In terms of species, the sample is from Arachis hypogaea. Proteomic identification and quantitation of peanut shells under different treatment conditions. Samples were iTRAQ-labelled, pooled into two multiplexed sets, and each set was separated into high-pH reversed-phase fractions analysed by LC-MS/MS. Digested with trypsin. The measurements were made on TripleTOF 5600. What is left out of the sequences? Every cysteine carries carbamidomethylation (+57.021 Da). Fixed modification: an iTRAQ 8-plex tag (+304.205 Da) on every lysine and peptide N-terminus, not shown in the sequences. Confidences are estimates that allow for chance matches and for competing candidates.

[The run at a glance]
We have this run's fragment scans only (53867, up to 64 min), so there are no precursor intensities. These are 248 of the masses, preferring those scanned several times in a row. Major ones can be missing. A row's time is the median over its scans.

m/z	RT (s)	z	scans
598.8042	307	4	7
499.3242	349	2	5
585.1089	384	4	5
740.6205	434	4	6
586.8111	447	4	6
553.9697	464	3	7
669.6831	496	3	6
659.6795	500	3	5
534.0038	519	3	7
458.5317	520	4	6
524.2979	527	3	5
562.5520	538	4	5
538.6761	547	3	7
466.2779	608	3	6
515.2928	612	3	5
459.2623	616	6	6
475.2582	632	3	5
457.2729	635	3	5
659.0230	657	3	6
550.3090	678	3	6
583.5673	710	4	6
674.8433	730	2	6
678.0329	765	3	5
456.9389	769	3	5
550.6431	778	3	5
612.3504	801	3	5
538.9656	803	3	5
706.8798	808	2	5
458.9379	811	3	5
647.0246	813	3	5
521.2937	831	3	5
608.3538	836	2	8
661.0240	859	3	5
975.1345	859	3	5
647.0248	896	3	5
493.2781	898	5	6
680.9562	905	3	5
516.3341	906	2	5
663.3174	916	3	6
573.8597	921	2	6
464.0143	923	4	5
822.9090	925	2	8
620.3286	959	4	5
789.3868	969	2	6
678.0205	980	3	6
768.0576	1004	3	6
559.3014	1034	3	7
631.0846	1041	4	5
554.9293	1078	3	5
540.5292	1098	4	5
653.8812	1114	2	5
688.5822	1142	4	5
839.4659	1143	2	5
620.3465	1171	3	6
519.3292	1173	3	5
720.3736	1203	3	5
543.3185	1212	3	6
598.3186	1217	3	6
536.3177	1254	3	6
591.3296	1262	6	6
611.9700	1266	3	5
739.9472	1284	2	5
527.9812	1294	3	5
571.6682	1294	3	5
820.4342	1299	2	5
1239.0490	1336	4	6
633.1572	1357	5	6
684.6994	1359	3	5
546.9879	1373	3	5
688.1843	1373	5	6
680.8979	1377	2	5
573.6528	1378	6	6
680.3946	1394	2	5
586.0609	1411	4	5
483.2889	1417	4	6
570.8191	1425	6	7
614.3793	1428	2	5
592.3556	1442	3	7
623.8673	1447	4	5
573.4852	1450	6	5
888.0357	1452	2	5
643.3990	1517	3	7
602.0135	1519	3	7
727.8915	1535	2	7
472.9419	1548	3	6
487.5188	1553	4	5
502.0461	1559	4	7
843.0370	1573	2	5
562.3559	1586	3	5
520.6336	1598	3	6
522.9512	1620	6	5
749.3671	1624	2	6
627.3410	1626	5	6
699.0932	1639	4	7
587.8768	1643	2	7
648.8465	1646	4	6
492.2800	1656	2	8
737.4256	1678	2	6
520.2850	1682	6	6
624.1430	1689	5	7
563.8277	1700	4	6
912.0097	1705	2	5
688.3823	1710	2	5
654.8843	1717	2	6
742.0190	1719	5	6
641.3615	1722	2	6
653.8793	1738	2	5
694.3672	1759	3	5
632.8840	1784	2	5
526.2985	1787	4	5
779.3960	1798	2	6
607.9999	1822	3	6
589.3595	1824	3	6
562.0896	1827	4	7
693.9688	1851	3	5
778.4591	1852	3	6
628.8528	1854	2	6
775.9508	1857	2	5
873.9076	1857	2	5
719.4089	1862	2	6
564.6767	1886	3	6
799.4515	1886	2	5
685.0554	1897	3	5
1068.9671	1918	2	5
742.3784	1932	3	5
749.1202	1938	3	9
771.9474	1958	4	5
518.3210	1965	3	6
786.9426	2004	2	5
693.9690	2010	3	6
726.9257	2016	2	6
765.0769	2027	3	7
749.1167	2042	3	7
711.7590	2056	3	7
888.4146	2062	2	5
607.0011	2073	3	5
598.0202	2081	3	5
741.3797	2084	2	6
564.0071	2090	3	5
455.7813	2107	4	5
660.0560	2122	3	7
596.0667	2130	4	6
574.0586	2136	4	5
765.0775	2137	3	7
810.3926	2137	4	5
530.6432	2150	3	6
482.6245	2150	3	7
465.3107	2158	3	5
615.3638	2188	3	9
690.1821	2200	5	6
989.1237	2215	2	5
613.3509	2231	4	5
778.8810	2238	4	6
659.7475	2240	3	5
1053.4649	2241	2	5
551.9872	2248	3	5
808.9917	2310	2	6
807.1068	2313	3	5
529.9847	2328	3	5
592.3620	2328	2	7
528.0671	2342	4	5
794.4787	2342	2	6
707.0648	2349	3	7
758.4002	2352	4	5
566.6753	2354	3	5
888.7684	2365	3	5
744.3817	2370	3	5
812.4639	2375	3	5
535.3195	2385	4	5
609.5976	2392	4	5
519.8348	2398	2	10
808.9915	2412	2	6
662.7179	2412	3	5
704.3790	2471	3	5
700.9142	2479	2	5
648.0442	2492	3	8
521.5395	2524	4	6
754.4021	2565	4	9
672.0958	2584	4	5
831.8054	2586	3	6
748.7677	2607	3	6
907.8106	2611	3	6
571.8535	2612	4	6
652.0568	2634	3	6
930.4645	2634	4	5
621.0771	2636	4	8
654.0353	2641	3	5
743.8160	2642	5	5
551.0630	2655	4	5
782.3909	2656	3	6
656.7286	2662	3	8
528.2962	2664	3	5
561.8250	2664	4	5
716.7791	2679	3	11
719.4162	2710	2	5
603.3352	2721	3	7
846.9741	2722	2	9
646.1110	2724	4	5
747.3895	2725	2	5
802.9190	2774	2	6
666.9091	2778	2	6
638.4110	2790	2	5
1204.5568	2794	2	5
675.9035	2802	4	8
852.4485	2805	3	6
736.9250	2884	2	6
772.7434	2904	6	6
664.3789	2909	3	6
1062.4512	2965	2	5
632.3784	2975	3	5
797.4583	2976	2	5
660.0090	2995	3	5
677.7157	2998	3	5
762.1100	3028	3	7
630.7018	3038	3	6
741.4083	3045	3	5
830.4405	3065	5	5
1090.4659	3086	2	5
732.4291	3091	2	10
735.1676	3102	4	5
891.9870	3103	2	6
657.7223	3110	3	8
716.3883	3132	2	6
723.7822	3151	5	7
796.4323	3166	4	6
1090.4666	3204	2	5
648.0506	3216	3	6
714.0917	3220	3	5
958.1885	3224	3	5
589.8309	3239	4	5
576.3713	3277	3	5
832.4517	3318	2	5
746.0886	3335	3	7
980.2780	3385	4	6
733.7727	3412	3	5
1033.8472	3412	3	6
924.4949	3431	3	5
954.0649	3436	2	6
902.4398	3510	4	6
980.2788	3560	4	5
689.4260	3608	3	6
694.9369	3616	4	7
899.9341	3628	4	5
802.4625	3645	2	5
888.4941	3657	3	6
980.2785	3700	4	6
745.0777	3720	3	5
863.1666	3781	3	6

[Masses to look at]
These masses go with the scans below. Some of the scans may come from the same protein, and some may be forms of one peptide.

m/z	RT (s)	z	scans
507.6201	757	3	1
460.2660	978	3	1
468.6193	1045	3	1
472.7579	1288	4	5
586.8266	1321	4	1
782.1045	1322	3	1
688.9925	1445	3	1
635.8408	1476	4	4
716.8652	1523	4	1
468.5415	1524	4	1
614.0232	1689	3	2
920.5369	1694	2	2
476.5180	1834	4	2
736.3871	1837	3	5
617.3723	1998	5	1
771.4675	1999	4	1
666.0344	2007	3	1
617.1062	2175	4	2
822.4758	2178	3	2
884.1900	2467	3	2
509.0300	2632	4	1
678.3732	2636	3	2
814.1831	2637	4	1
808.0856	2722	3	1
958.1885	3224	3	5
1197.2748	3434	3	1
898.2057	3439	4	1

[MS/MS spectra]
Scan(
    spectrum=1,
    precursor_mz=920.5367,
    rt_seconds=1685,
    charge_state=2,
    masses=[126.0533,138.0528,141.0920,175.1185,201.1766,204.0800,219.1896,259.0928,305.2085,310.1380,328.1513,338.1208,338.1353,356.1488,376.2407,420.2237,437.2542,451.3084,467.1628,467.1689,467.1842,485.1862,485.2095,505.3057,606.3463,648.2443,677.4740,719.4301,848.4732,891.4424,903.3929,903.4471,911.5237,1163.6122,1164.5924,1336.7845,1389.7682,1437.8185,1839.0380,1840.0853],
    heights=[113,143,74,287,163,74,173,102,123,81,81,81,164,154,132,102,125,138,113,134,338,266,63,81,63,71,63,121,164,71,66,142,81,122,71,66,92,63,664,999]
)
Assignments: 606.35 is b3 | 719.43 is b4 | 848.47 is b5 | 1389.77 is b10 | 911.52 is p-H2O(2+)
Rank 1: AETIEAEDLLK 90%

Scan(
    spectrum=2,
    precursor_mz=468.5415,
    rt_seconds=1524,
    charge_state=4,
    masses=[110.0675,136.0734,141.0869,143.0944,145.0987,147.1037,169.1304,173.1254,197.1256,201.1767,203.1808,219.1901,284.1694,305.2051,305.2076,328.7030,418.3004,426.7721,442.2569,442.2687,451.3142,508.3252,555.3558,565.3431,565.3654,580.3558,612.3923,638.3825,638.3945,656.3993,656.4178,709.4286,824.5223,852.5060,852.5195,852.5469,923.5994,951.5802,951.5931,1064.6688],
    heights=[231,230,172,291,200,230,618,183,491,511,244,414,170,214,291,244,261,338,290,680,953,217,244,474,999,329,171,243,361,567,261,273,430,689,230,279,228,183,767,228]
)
Assignments: 451.31 is y1 | 565.37 is y3 | 442.27 is b1 | 555.36 is b2 | 656.40 is b3 | 328.70 is b3(2+) | 852.52 is b5 | 951.59 is b6 | 1064.67 is b7 | 638.39 is b3-H2O | 824.52 is a5
Rank 1: HLTPVVLELGGK 99%

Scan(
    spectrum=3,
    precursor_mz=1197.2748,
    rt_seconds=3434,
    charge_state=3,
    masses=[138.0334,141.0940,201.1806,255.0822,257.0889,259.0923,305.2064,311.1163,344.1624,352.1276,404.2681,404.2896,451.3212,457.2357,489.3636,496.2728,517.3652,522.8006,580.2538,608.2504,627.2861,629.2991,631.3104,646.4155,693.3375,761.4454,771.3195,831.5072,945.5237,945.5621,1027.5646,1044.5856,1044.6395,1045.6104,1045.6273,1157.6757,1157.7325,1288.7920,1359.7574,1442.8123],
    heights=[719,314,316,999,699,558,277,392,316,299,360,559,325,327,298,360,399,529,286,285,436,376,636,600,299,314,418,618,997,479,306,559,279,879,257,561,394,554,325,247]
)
Assignments: 451.32 is y1 | 517.37 is b2 | 646.42 is b3 | 945.52 is b6 | 1044.59 is b7 | 1157.68 is b8 | 1359.76 is b10 | 1027.56 is b7-NH3 | 1442.81 is b11-H2O | 489.36 is a2 | 496.27 is PLLGD internal
Rank 1: VIENANVIMATYEDPLLGDCQVYPEK 90%

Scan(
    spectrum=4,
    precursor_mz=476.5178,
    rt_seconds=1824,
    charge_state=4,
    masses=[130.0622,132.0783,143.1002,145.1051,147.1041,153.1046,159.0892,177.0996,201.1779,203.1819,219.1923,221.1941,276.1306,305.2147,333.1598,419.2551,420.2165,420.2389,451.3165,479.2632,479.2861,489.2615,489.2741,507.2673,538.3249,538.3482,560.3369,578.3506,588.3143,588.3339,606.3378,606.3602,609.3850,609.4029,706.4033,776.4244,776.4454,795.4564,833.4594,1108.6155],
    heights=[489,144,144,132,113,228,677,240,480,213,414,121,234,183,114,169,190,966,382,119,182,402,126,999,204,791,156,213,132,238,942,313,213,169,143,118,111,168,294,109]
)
Assignments: 451.32 is y1 | 538.35 is y2 | 609.39 is y3 | 795.46 is y4 | 420.24 is b1 | 507.27 is b2 | 606.34 is b3 | 776.45 is b5 | 833.46 is b6 | 489.26 is b2-H2O | 588.33 is b3-H2O | 578.35 is a3 | 276.13 is FQ internal | 159.09 is Imm-W
Rank 1: DSVVAGFQWASK 99%

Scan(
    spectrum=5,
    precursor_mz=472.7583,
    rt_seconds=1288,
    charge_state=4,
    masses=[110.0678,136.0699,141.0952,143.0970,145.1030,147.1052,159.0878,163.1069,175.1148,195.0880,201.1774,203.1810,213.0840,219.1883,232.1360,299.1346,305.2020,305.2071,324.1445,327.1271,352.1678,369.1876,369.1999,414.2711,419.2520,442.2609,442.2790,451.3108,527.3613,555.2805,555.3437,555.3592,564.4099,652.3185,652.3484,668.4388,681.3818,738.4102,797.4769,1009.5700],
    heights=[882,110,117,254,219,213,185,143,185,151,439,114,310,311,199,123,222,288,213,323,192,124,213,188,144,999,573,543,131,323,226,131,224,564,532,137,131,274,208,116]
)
Assignments: 232.14 is y2 | 369.20 is y3 | 555.28 is y4 | 652.32 is y5 | 442.28 is b1 | 555.36 is b2 | 668.44 is b3 | 797.48 is b4 | 1009.57 is b6 | 352.17 is y3-NH3 | 414.27 is a1 | 527.36 is a2
Rank 1: HLLEPDNLPWHGR 99%

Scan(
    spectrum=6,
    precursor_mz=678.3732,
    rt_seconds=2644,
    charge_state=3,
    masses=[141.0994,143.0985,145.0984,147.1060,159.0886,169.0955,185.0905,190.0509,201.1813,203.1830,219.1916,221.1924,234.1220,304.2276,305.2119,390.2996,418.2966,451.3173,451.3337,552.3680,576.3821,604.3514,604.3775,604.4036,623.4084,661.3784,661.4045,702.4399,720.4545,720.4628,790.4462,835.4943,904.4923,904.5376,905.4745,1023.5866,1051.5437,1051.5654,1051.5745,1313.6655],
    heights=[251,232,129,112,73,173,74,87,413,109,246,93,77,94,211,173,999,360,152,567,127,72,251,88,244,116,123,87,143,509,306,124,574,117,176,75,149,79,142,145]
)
Assignments: 451.32 is y1 | 552.37 is y2 | 623.41 is y3 | 720.45 is y4 | 835.49 is y5 | 418.30 is b1 | 604.38 is b2 | 661.40 is b3 | 790.45 is b4 | 904.49 is b5 | 1051.54 is b6 | 1313.67 is b8 | 702.44 is y4-H2O | 390.30 is a1 | 576.38 is a2 | 305.21 is intact tag
Rank 1: LWGENFFDPATK 99%

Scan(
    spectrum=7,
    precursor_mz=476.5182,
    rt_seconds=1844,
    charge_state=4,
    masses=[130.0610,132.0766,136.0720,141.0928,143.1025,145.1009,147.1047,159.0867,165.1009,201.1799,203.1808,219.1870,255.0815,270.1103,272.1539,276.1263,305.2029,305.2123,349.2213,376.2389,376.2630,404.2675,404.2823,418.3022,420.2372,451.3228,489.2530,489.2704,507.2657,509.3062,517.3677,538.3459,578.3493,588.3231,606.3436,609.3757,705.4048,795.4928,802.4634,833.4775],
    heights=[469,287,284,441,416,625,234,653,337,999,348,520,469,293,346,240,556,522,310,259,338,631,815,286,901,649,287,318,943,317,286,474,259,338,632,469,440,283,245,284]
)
The same precursor as scan 4 and at about the same time. Shared peaks include that scan's b1, b2, b3, b6, y1, y2 and y3.
Assignments: 451.32 is y1 | 538.35 is y2 | 609.38 is y3 | 305.20 is y3(2+) | 420.24 is b1 | 507.27 is b2 | 606.34 is b3 | 705.40 is b4 | 833.48 is b6 | 489.25 is b2-H2O | 588.32 is b3-H2O | 578.35 is a3 | 305.21 is intact tag
Rank 1: DSVVAGFQWASK 99%

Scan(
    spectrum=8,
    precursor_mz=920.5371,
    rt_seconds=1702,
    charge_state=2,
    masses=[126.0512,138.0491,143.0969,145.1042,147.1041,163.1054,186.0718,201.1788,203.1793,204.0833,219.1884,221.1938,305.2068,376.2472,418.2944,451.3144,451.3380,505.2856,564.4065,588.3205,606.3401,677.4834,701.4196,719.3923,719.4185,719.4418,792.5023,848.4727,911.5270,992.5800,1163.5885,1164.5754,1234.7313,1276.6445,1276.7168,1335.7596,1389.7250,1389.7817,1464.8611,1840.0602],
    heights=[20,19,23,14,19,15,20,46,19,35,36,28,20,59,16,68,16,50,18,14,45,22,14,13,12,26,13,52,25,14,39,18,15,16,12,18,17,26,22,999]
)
Same precursor as scan 1 and at about the same time. The peaks in common include scan 1's b3, b4 and b5.
Assignments: 451.31 is y1 | 564.41 is y2 | 677.48 is y3 | 792.50 is y4 | 992.58 is y6 | 1234.73 is y8 | 1335.76 is y9 | 376.25 is b1 | 505.29 is b2 | 606.34 is b3 | 719.42 is b4 | 848.47 is b5 | 1163.59 is b8 | 1276.64 is b9 | 1389.73 is b10 | 588.32 is b3-H2O | 701.42 is b4-H2O | 911.53 is p-H2O(2+)
Rank 1: AETIEAEDLLK 99%

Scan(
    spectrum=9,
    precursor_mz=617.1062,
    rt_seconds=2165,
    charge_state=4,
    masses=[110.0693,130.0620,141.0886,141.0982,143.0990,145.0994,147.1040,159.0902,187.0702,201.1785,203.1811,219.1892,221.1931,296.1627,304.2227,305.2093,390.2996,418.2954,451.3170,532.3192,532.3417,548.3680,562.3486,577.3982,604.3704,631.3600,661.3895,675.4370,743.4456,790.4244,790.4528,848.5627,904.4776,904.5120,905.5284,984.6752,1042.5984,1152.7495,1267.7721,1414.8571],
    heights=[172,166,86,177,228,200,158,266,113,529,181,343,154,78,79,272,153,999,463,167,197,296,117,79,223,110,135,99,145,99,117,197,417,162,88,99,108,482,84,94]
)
Relative to scan 6, this peptide measures about 432.30 Da heavier. The peaks in common include scan 6's b1, b2, b3, b4, b5 and y1. Moved by the same mass: scan 6's y2 to 984.68 (y3 here), y4 to 1152.75 (y5 here), y5 to 1267.77 (y6 here).
Assignments: 451.32 is y1 | 984.68 is y3 | 1152.75 is y5 | 1267.77 is y6 | 1414.86 is y7 | 418.30 is b1 | 604.37 is b2 | 661.39 is b3 | 790.45 is b4 | 904.48 is b5 | 390.30 is a1 | 187.07 is GE internal | 159.09 is Imm-W | 305.21 is intact tag
Rank 1: LWGENFFDPATKK 99%

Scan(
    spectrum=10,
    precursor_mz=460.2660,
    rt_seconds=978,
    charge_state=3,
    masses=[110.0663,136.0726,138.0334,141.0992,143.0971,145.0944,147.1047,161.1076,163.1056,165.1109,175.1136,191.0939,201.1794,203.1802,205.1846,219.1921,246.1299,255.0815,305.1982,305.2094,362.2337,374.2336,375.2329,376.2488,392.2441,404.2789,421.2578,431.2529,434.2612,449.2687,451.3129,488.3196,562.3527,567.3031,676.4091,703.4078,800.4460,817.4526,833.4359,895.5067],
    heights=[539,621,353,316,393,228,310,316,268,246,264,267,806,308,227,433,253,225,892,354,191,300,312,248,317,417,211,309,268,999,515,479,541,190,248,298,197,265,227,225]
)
Assignments: 375.23 is y3 | 488.32 is y4 | 703.41 is y6 | 817.45 is y7 | 392.24 is b1 | 449.27 is b2 | 562.35 is b3 | 431.25 is b2-H2O
Rank 1: SGINTNLLSR 80%; alternatively other 20%

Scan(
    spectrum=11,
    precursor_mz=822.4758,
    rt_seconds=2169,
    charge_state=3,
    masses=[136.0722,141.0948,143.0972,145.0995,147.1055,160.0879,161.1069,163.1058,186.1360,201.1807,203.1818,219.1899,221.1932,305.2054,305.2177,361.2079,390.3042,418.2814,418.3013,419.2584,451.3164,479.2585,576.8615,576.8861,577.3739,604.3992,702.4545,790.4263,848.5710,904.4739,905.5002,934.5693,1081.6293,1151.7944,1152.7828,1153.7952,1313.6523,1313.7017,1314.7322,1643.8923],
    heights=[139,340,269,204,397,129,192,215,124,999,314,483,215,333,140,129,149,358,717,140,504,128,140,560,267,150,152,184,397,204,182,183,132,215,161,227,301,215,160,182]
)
The same neutral mass as scan 9, in a different charge state and at about the same time. Recurring here: scan 9's b1, b5 and y1.
Assignments: 451.32 is y1 | 576.89 is y5(2+) | 418.30 is b1 | 790.43 is b4 | 904.47 is b5 | 1313.65 is b8 | 390.30 is a1
Rank 1: LWGENFFDPATKK 90%

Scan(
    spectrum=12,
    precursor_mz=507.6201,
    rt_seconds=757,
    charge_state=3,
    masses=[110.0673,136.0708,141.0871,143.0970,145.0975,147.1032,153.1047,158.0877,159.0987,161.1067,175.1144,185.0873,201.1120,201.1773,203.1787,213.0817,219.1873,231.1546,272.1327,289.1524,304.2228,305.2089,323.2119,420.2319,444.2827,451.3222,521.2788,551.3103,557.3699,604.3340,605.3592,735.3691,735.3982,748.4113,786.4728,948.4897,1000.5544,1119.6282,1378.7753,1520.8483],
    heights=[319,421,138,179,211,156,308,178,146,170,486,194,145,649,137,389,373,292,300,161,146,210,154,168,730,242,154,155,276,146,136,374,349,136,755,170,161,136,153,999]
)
Assignments: 604.33 is y5 | 735.37 is y6 | 786.47 is b4 | 1119.63 is b7 | 272.13 is y2-NH3 | 557.37 is b2-NH3 | 1000.55 is b6-H2O | 551.31 is b7-H2O(2+) | 1520.85 is p
Rank 1: RIPDMTTINR 90%

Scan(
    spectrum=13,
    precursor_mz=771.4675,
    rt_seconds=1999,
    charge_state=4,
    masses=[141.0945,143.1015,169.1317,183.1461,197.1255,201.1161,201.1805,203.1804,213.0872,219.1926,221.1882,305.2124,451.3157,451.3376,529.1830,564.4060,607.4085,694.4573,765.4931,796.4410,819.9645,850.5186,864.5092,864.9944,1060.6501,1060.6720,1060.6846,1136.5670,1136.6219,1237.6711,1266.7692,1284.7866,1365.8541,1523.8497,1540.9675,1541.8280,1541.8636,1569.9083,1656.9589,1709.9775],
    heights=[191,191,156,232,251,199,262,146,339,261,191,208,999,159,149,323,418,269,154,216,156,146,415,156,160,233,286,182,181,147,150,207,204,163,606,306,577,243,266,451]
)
Assignments: 451.32 is y1 | 564.41 is y2 | 850.52 is y5 | 1060.67 is y7 | 1284.79 is b6 | 1569.91 is b9 | 1656.96 is b10 | 864.51 is b11(2+) | 1266.77 is b6-H2O | 1365.85 is b7-H2O | 819.96 is b10-H2O(2+) | 1709.98 is b11-H2O | 305.21 is intact tag
Rank 1: KFIEGTVADSAPVVPISAQLK 90%

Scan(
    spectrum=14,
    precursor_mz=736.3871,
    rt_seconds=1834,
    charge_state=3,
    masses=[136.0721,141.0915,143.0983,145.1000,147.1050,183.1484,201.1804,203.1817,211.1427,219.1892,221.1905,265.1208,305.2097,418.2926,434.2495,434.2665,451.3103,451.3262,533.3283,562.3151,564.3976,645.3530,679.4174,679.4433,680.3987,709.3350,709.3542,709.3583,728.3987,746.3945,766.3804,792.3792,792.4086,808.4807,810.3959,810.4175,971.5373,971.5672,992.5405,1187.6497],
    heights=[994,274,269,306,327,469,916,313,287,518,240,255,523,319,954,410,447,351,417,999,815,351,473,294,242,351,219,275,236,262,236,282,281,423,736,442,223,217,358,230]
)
Assignments: 564.40 is y2 | 679.42 is y3 | 808.48 is y4 | 971.54 is y5 | 434.25 is b1 | 562.32 is b2 | 709.35 is b3 | 810.40 is b4 | 645.35 is b3-CH4SO | 746.39 is b4-CH4SO | 792.38 is b4-H2O
Rank 1: EQM[+15.9949]TPLSEYEDKL 99%

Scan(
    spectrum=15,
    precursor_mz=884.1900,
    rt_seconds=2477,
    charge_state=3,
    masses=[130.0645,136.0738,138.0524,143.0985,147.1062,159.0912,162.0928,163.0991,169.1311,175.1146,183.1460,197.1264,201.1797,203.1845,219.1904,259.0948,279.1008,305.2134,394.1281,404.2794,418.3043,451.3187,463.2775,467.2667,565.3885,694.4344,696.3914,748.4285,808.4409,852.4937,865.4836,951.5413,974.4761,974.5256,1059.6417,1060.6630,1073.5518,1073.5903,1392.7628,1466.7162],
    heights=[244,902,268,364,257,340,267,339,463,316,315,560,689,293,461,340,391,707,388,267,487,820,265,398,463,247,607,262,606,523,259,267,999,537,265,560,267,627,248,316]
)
Compared with scan 13, the neutral mass is about 432.29 Da lighter. Recurring here: that scan's y1 and y7. Moved by the same mass: scan 13's b6 to 852.49 (b5 here).
Assignments: 451.32 is y1 | 1060.66 is y7 | 852.49 is b5 | 951.54 is b6 | 305.21 is intact tag
Rank 1: FIEGTVADSAPVVPISAQLK 60%; alternatively other 40%

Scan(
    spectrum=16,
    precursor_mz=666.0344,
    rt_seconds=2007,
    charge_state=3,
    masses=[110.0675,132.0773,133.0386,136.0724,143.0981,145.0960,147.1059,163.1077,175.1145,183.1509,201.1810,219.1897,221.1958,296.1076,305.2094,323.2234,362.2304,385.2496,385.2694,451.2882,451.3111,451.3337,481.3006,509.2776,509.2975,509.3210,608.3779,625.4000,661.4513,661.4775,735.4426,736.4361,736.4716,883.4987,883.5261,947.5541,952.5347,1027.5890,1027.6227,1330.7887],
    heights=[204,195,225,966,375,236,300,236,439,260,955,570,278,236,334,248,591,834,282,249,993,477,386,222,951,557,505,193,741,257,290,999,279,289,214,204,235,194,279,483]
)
Assignments: 451.31 is y1 | 661.45 is y3 | 362.23 is b1 | 509.30 is b2 | 608.38 is b3 | 736.44 is b4 | 883.50 is b5 | 481.30 is a2 | 136.07 is Imm-Y | 305.21 is intact tag
Rank 1: GFVQFCYEPIK 99%

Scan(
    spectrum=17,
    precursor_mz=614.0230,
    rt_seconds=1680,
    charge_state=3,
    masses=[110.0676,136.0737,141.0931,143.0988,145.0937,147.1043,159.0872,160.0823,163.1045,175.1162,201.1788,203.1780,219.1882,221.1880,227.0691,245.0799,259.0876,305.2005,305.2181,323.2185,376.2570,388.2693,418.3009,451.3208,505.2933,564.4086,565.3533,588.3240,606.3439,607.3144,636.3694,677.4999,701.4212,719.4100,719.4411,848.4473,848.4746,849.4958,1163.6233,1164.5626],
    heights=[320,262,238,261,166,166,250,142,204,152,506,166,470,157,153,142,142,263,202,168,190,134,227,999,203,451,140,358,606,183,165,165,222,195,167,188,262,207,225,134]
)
Same neutral mass as scan 8, in a different charge state and at about the same time. The peaks in common include that scan's b1, b2, b3, b4, b5, y1, y2 and y3.
Assignments: 451.32 is y1 | 564.41 is y2 | 677.50 is y3 | 376.26 is b1 | 505.29 is b2 | 606.34 is b3 | 719.41 is b4 | 848.47 is b5 | 588.32 is b3-H2O | 701.42 is b4-H2O
Rank 1: AETIEAEDLLK 99%

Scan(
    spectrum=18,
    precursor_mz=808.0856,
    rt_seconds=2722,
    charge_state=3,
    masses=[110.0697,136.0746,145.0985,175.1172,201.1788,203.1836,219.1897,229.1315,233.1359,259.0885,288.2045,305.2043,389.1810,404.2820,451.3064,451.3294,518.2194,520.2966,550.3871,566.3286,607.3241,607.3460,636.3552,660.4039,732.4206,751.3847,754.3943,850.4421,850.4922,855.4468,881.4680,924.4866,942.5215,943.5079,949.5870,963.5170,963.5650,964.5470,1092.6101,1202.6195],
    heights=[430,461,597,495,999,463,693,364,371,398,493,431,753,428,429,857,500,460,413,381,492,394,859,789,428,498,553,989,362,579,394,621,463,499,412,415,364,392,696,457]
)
Assignments: 175.12 is y1 | 636.36 is y6 | 751.38 is y7 | 850.44 is y8 | 963.52 is y9 | 520.30 is b2 | 607.35 is b3 | 754.39 is b4 | 855.45 is b5 | 1202.62 is b8 | 229.13 is y2-NH3 | 924.49 is b6-H2O | 389.18 is PYQ internal | 518.22 is PYQE internal | 136.07 is Imm-Y
Rank 1: TNSFTSPYQEIVDAYGVAR 99%

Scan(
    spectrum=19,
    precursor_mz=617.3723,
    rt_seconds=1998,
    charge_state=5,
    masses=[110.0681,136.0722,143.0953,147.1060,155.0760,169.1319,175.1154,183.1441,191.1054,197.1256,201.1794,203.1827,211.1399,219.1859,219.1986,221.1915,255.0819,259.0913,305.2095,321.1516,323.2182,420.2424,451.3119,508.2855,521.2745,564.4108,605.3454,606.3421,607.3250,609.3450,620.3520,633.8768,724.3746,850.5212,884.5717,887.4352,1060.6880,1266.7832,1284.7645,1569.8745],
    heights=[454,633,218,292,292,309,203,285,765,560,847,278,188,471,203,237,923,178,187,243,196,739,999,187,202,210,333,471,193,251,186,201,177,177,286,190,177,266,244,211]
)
Same neutral mass as scan 13, at another charge and at about the same time. Shared peaks include that scan's b6, b9, y1 and y5.
Assignments: 451.31 is y1 | 850.52 is y5 | 884.57 is b2 | 1284.76 is b6 | 1569.87 is b9 | 633.88 is b6-H2O(2+) | 305.21 is intact tag
Rank 1: KFIEGTVADSAPVVPISAQLK 90%

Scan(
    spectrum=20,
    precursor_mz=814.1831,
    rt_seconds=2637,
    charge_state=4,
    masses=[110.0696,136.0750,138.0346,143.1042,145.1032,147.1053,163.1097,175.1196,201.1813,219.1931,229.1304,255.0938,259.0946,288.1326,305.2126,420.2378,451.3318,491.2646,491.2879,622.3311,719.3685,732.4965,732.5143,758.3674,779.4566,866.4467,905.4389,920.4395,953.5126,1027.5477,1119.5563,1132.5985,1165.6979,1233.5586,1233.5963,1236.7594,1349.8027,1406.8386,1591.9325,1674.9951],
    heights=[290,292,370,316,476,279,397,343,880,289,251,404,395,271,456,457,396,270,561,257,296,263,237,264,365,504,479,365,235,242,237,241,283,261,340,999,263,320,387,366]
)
Assignments: 175.12 is y1 | 1233.56 is y10 | 491.29 is b3(2+) | 1165.70 is b5 | 1236.76 is b6 | 1349.80 is b7 | 1406.84 is b8 | 1591.93 is b10 | 1675.00 is b11-H2O | 136.08 is Imm-Y | 305.21 is intact tag
Rank 1: KDEIAALGGQTATGVNN[+0.9840]VFSAFYDR 30%; alternatively KDEIAALGGQTATGVN[+0.9840]NVFSAFYDR 25%; alternatively other 45%
Too few site-determining ions to place the modification firmly.

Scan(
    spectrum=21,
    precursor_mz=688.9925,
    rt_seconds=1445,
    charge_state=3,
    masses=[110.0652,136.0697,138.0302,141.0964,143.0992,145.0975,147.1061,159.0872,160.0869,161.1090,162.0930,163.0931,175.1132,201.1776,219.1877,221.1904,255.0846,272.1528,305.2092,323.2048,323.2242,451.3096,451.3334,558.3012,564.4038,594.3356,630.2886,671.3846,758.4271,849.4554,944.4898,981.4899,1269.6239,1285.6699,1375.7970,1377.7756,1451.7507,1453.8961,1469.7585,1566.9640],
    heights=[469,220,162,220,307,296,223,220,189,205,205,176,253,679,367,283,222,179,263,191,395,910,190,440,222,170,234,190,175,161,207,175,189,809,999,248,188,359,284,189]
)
Assignments: 558.30 is y5 | 671.38 is y6 | 758.43 is y7 | 944.49 is y8
Rank 1: IDDDDDQWSIPSAQR 70%; alternatively other 30%

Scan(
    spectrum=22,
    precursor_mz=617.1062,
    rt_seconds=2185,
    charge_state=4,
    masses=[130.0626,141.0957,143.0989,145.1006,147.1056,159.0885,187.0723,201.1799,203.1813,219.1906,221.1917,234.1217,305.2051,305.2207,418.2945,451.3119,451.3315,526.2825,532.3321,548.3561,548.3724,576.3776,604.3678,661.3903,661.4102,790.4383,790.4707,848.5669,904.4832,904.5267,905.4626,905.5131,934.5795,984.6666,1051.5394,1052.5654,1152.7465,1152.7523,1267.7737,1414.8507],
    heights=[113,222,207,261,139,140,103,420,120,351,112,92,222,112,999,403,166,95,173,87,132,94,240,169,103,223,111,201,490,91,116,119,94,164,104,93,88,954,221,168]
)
Same precursor as scan 9 and at about the same time. Recurring here: that scan's b3, b4, b5, y1, y3, y5, y6 and y7.
Assignments: 451.31 is y1 | 984.67 is y3 | 1152.75 is y5 | 1267.77 is y6 | 1414.85 is y7 | 418.29 is b1 | 604.37 is b2 | 661.39 is b3 | 790.44 is b4 | 904.48 is b5 | 1051.54 is b6 | 576.38 is a2 | 187.07 is GE internal | 159.09 is Imm-W
Rank 1: LWGENFFDPATKK 99%

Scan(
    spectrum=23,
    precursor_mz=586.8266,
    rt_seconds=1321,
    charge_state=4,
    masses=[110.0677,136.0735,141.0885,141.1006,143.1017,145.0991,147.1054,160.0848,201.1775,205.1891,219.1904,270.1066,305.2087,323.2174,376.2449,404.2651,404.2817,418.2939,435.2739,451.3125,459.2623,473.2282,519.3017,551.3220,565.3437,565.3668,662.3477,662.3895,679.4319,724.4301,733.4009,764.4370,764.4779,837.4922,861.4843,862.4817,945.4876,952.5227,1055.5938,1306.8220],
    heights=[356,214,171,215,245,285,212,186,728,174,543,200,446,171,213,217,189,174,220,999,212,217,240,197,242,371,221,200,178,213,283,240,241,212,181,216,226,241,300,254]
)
Assignments: 451.31 is y1 | 764.44 is y4 | 861.48 is y5 | 1055.59 is y7 | 404.28 is b1 | 662.35 is b3 | 733.40 is b4 | 519.30 is y7-H2O(2+) | 945.49 is b6-H2O | 305.21 is intact tag
Rank 1: VEEAETVNIPPPPTDK 90%

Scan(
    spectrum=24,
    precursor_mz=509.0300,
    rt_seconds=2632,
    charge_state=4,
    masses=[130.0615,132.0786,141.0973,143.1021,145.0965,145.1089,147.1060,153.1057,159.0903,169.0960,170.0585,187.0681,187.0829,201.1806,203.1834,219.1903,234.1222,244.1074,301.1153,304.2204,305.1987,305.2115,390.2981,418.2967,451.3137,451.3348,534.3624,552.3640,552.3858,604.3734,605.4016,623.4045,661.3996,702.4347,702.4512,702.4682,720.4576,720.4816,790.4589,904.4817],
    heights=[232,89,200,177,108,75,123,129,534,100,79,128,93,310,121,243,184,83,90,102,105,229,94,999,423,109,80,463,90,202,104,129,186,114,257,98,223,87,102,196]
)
Same neutral mass as scan 6, in a different charge state and at about the same time. Shared peaks include scan 6's b1, b2, b3, b5, y1, y2, y3 and y4.
Assignments: 451.31 is y1 | 552.36 is y2 | 623.40 is y3 | 720.46 is y4 | 418.30 is b1 | 604.37 is b2 | 661.40 is b3 | 904.48 is b5 | 534.36 is y2-H2O | 605.40 is y3-H2O | 702.45 is y4-H2O | 390.30 is a1 | 169.10 is PA internal | 244.11 is WG internal | 301.12 is GEN internal | 159.09 is Imm-W | 305.21 is intact tag
Rank 1: LWGENFFDPATK 99%

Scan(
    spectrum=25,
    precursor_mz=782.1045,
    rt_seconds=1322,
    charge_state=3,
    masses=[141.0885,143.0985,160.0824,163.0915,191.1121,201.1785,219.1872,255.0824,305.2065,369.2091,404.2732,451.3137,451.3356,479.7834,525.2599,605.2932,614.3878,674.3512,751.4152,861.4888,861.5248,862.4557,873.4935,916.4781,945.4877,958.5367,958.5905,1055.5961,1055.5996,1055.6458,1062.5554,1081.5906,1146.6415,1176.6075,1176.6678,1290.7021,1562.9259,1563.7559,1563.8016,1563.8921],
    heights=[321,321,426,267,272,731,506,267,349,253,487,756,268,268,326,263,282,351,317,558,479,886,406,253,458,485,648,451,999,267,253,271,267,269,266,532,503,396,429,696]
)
Same neutral mass as scan 23, in a different charge state and at about the same time. The peaks in common include scan 23's b1, y1, y5 and y7.
Assignments: 451.31 is y1 | 861.49 is y5 | 958.54 is y6 | 479.78 is y6(2+) | 1055.60 is y7 | 404.27 is b1 | 862.46 is b5 | 1062.56 is b7 | 1176.61 is b8 | 945.49 is b6-H2O | 1563.80 is b12-NH3 | 605.29 is PPPPTD internal
Rank 1: VEEAETVNIPPPPTDK 99%

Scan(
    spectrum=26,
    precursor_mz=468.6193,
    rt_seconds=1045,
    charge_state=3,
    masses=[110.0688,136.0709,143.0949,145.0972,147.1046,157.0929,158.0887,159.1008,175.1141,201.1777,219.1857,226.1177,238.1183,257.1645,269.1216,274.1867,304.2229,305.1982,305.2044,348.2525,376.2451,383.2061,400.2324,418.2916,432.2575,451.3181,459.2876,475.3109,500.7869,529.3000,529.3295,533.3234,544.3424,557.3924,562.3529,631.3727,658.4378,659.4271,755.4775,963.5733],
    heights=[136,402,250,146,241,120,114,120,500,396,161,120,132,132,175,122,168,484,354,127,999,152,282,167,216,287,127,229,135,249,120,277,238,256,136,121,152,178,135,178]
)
Assignments: 274.19 is y2 | 755.48 is y7 | 376.25 is b1 | 475.31 is b2 | 562.35 is b3 | 257.16 is y2-NH3 | 544.34 is b3-H2O | 631.37 is b4-H2O | 348.25 is a1
Rank 1: AVSSPTGILVR 99%

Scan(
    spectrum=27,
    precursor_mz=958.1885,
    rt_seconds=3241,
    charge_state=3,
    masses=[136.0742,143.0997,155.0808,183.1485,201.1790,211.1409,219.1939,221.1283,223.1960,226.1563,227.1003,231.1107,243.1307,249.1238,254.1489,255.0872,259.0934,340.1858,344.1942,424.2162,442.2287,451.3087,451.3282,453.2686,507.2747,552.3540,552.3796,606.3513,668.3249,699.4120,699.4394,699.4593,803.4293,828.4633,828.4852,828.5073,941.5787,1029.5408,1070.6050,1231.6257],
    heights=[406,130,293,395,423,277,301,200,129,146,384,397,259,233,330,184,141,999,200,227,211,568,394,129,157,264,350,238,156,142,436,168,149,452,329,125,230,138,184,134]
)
Assignments: none
Rank 1: none found

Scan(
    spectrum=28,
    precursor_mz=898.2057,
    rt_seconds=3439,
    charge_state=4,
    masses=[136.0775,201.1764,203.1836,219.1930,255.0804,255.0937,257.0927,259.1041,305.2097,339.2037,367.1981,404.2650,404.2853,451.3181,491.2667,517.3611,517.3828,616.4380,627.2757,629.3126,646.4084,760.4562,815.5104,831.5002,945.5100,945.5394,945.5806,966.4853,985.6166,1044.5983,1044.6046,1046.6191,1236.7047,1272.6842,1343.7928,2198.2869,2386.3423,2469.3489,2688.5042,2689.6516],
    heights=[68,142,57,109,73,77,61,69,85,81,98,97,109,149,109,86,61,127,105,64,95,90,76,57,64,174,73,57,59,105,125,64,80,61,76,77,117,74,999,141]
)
Same neutral mass as scan 3, at another charge and at about the same time. Recurring here: scan 3's b2, b3, b6, b7 and y1.
Assignments: 451.32 is y1 | 339.20 is y3(2+) | 404.29 is b1 | 517.36 is b2 | 646.41 is b3 | 760.46 is b4 | 831.50 is b5 | 945.54 is b6 | 1044.60 is b7 | 136.08 is Imm-Y
Rank 1: VIENANVIMATYEDPLLGDCQVYPEK 90%

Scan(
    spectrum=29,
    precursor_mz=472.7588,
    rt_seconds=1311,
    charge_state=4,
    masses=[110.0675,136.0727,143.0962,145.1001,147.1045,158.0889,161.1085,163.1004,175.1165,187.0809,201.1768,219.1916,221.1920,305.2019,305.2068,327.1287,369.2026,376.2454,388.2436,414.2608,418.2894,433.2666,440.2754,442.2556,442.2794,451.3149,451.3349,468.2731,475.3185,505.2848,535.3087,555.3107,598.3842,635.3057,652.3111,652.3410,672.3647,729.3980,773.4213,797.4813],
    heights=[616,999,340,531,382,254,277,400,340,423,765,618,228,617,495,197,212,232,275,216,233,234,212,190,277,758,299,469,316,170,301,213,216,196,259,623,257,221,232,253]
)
The same precursor as scan 5 and at about the same time. The peaks in common include scan 5's b1, b4 and y3.
Assignments: 175.12 is y1 | 369.20 is y3 | 652.34 is y5 | 442.28 is b1 | 797.48 is b4 | 505.28 is b6(2+) | 635.31 is y5-NH3
Rank 1: HLLEPDNLPWHGR 90%

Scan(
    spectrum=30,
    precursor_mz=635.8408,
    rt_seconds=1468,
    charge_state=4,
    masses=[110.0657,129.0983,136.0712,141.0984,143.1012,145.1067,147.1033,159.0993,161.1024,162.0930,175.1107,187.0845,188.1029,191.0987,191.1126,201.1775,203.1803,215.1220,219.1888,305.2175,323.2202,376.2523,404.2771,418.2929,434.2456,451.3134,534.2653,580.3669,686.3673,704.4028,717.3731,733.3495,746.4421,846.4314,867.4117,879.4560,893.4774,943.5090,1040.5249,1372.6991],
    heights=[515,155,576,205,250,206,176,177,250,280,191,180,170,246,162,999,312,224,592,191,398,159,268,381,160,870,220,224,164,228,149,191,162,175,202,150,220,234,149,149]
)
Assignments: none
Rank 1: unidentified

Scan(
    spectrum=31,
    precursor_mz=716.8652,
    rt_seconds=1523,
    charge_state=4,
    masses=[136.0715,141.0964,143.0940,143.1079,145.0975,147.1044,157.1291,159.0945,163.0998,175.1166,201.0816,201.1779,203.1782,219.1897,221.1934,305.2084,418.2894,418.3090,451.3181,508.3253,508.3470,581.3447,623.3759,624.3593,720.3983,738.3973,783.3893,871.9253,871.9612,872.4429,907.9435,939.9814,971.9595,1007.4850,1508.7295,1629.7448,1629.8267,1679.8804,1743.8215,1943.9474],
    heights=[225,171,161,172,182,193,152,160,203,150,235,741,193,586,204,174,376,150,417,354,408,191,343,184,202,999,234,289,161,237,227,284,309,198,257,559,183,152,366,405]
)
Assignments: 451.32 is y1 | 508.35 is y2 | 623.38 is y3 | 738.40 is y4 | 418.29 is b1 | 1629.74 is b11 | 871.93 is b12(2+) | 971.96 is b14(2+) | 1007.49 is b15(2+) | 1508.73 is b10-CH4SO
Rank 1: LYM[+15.9949]EARPM[+15.9949]EDGLAEAIDDGK 90%

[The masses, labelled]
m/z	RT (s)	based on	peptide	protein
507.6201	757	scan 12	RIPDMTTINR	UDP-glucuronate decarboxylase (A0A445E4X9)
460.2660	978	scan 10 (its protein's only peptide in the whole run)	SGINTNLLSR (uncertain)	MBD domain-containing protein (A0A445D642), if the peptide is right (rests on one peptide)
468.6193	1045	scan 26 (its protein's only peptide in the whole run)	AVSSPTGILVR	red chlorophyll catabolite reductase (A0A444YFJ2) (rests on one peptide)
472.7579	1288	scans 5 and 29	HLLEPDNLPWHGR	UDP-glucuronate decarboxylase (A0A445E4X9)
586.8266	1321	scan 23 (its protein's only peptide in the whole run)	VEEAETVNIPPPPTDK	NAD(P)-binding domain-containing protein (A0A444X673) (rests on one peptide)
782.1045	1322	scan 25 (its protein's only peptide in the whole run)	VEEAETVNIPPPPTDK	NAD(P)-binding domain-containing protein (A0A444X673) (rests on one peptide)
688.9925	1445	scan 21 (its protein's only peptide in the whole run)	IDDDDDQWSIPSAQR (uncertain)	GTP-binding protein (A0A445DSB4), if the peptide is right (rests on one peptide)
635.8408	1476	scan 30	unassigned	-
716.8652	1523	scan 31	LYM[+15.9949]EARPM[+15.9949]EDGLAEAIDDGK	Tr-type G domain-containing protein (A0A444Y212)
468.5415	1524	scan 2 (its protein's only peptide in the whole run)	HLTPVVLELGGK	Aldehyde dehydrogenase (A0A445CDC1) (rests on one peptide)
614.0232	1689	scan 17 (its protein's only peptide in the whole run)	AETIEAEDLLK	5'-nucleotidase domain-containing protein (A0A445EKR7) (rests on one peptide)
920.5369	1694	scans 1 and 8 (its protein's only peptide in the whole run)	AETIEAEDLLK	5'-nucleotidase domain-containing protein (A0A445EKR7) (rests on one peptide)
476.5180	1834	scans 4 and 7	DSVVAGFQWASK	Tr-type G domain-containing protein (A0A444Y212)
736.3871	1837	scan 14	EQM[+15.9949]TPLSEYEDKL	Tr-type G domain-containing protein (A0A444Y212)
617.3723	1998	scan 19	KFIEGTVADSAPVVPISAQLK	protein-synthesizing GTPase (A0A445D960)
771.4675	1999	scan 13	KFIEGTVADSAPVVPISAQLK	protein-synthesizing GTPase (A0A445D960)
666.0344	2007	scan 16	GFVQFCYEPIK	Tr-type G domain-containing protein (A0A444Y212)
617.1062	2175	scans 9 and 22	LWGENFFDPATKK	Tr-type G domain-containing protein (A0A444Y212)
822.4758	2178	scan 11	LWGENFFDPATKK	Tr-type G domain-containing protein (A0A444Y212)
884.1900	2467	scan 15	FIEGTVADSAPVVPISAQLK (uncertain)	protein-synthesizing GTPase (A0A445D960), if the peptide is right
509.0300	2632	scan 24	LWGENFFDPATK	Tr-type G domain-containing protein (A0A444Y212)
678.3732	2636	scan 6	LWGENFFDPATK	Tr-type G domain-containing protein (A0A444Y212)
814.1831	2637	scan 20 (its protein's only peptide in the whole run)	KDEIAALGGQTATGVNN[+0.9840]VFSAFYDR (only a guess)	Matrin-type domain-containing protein (A0A445CB76), if the peptide is right (rests on one peptide)
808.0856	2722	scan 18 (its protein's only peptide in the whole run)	TNSFTSPYQEIVDAYGVAR	V-type proton ATPase subunit a (A0A444Y817) (rests on one peptide)
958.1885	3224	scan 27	unassigned	-
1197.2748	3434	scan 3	VIENANVIMATYEDPLLGDCQVYPEK	Tr-type G domain-containing protein (A0A444Y212)
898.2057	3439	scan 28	VIENANVIMATYEDPLLGDCQVYPEK	Tr-type G domain-containing protein (A0A444Y212)

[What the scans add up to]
- Scans 3, 4, 6, 7, 9, 11, 14, 16, 22, 24, 28 and 31: 7 peptides of Tr-type G domain-containing protein (Ahy_B08g091358, A0A444Y212). These scans cover residues 310-335, 373-385, 399-409, 716-735, 791-802 and 960-972 of its 972 residues.
- Scans 5, 12 and 29: 2 peptides of UDP-glucuronate decarboxylase (Ahy_A03g016988, A0A445E4X9). These scans cover residues 62-74 and 346-355 of its 394 residues.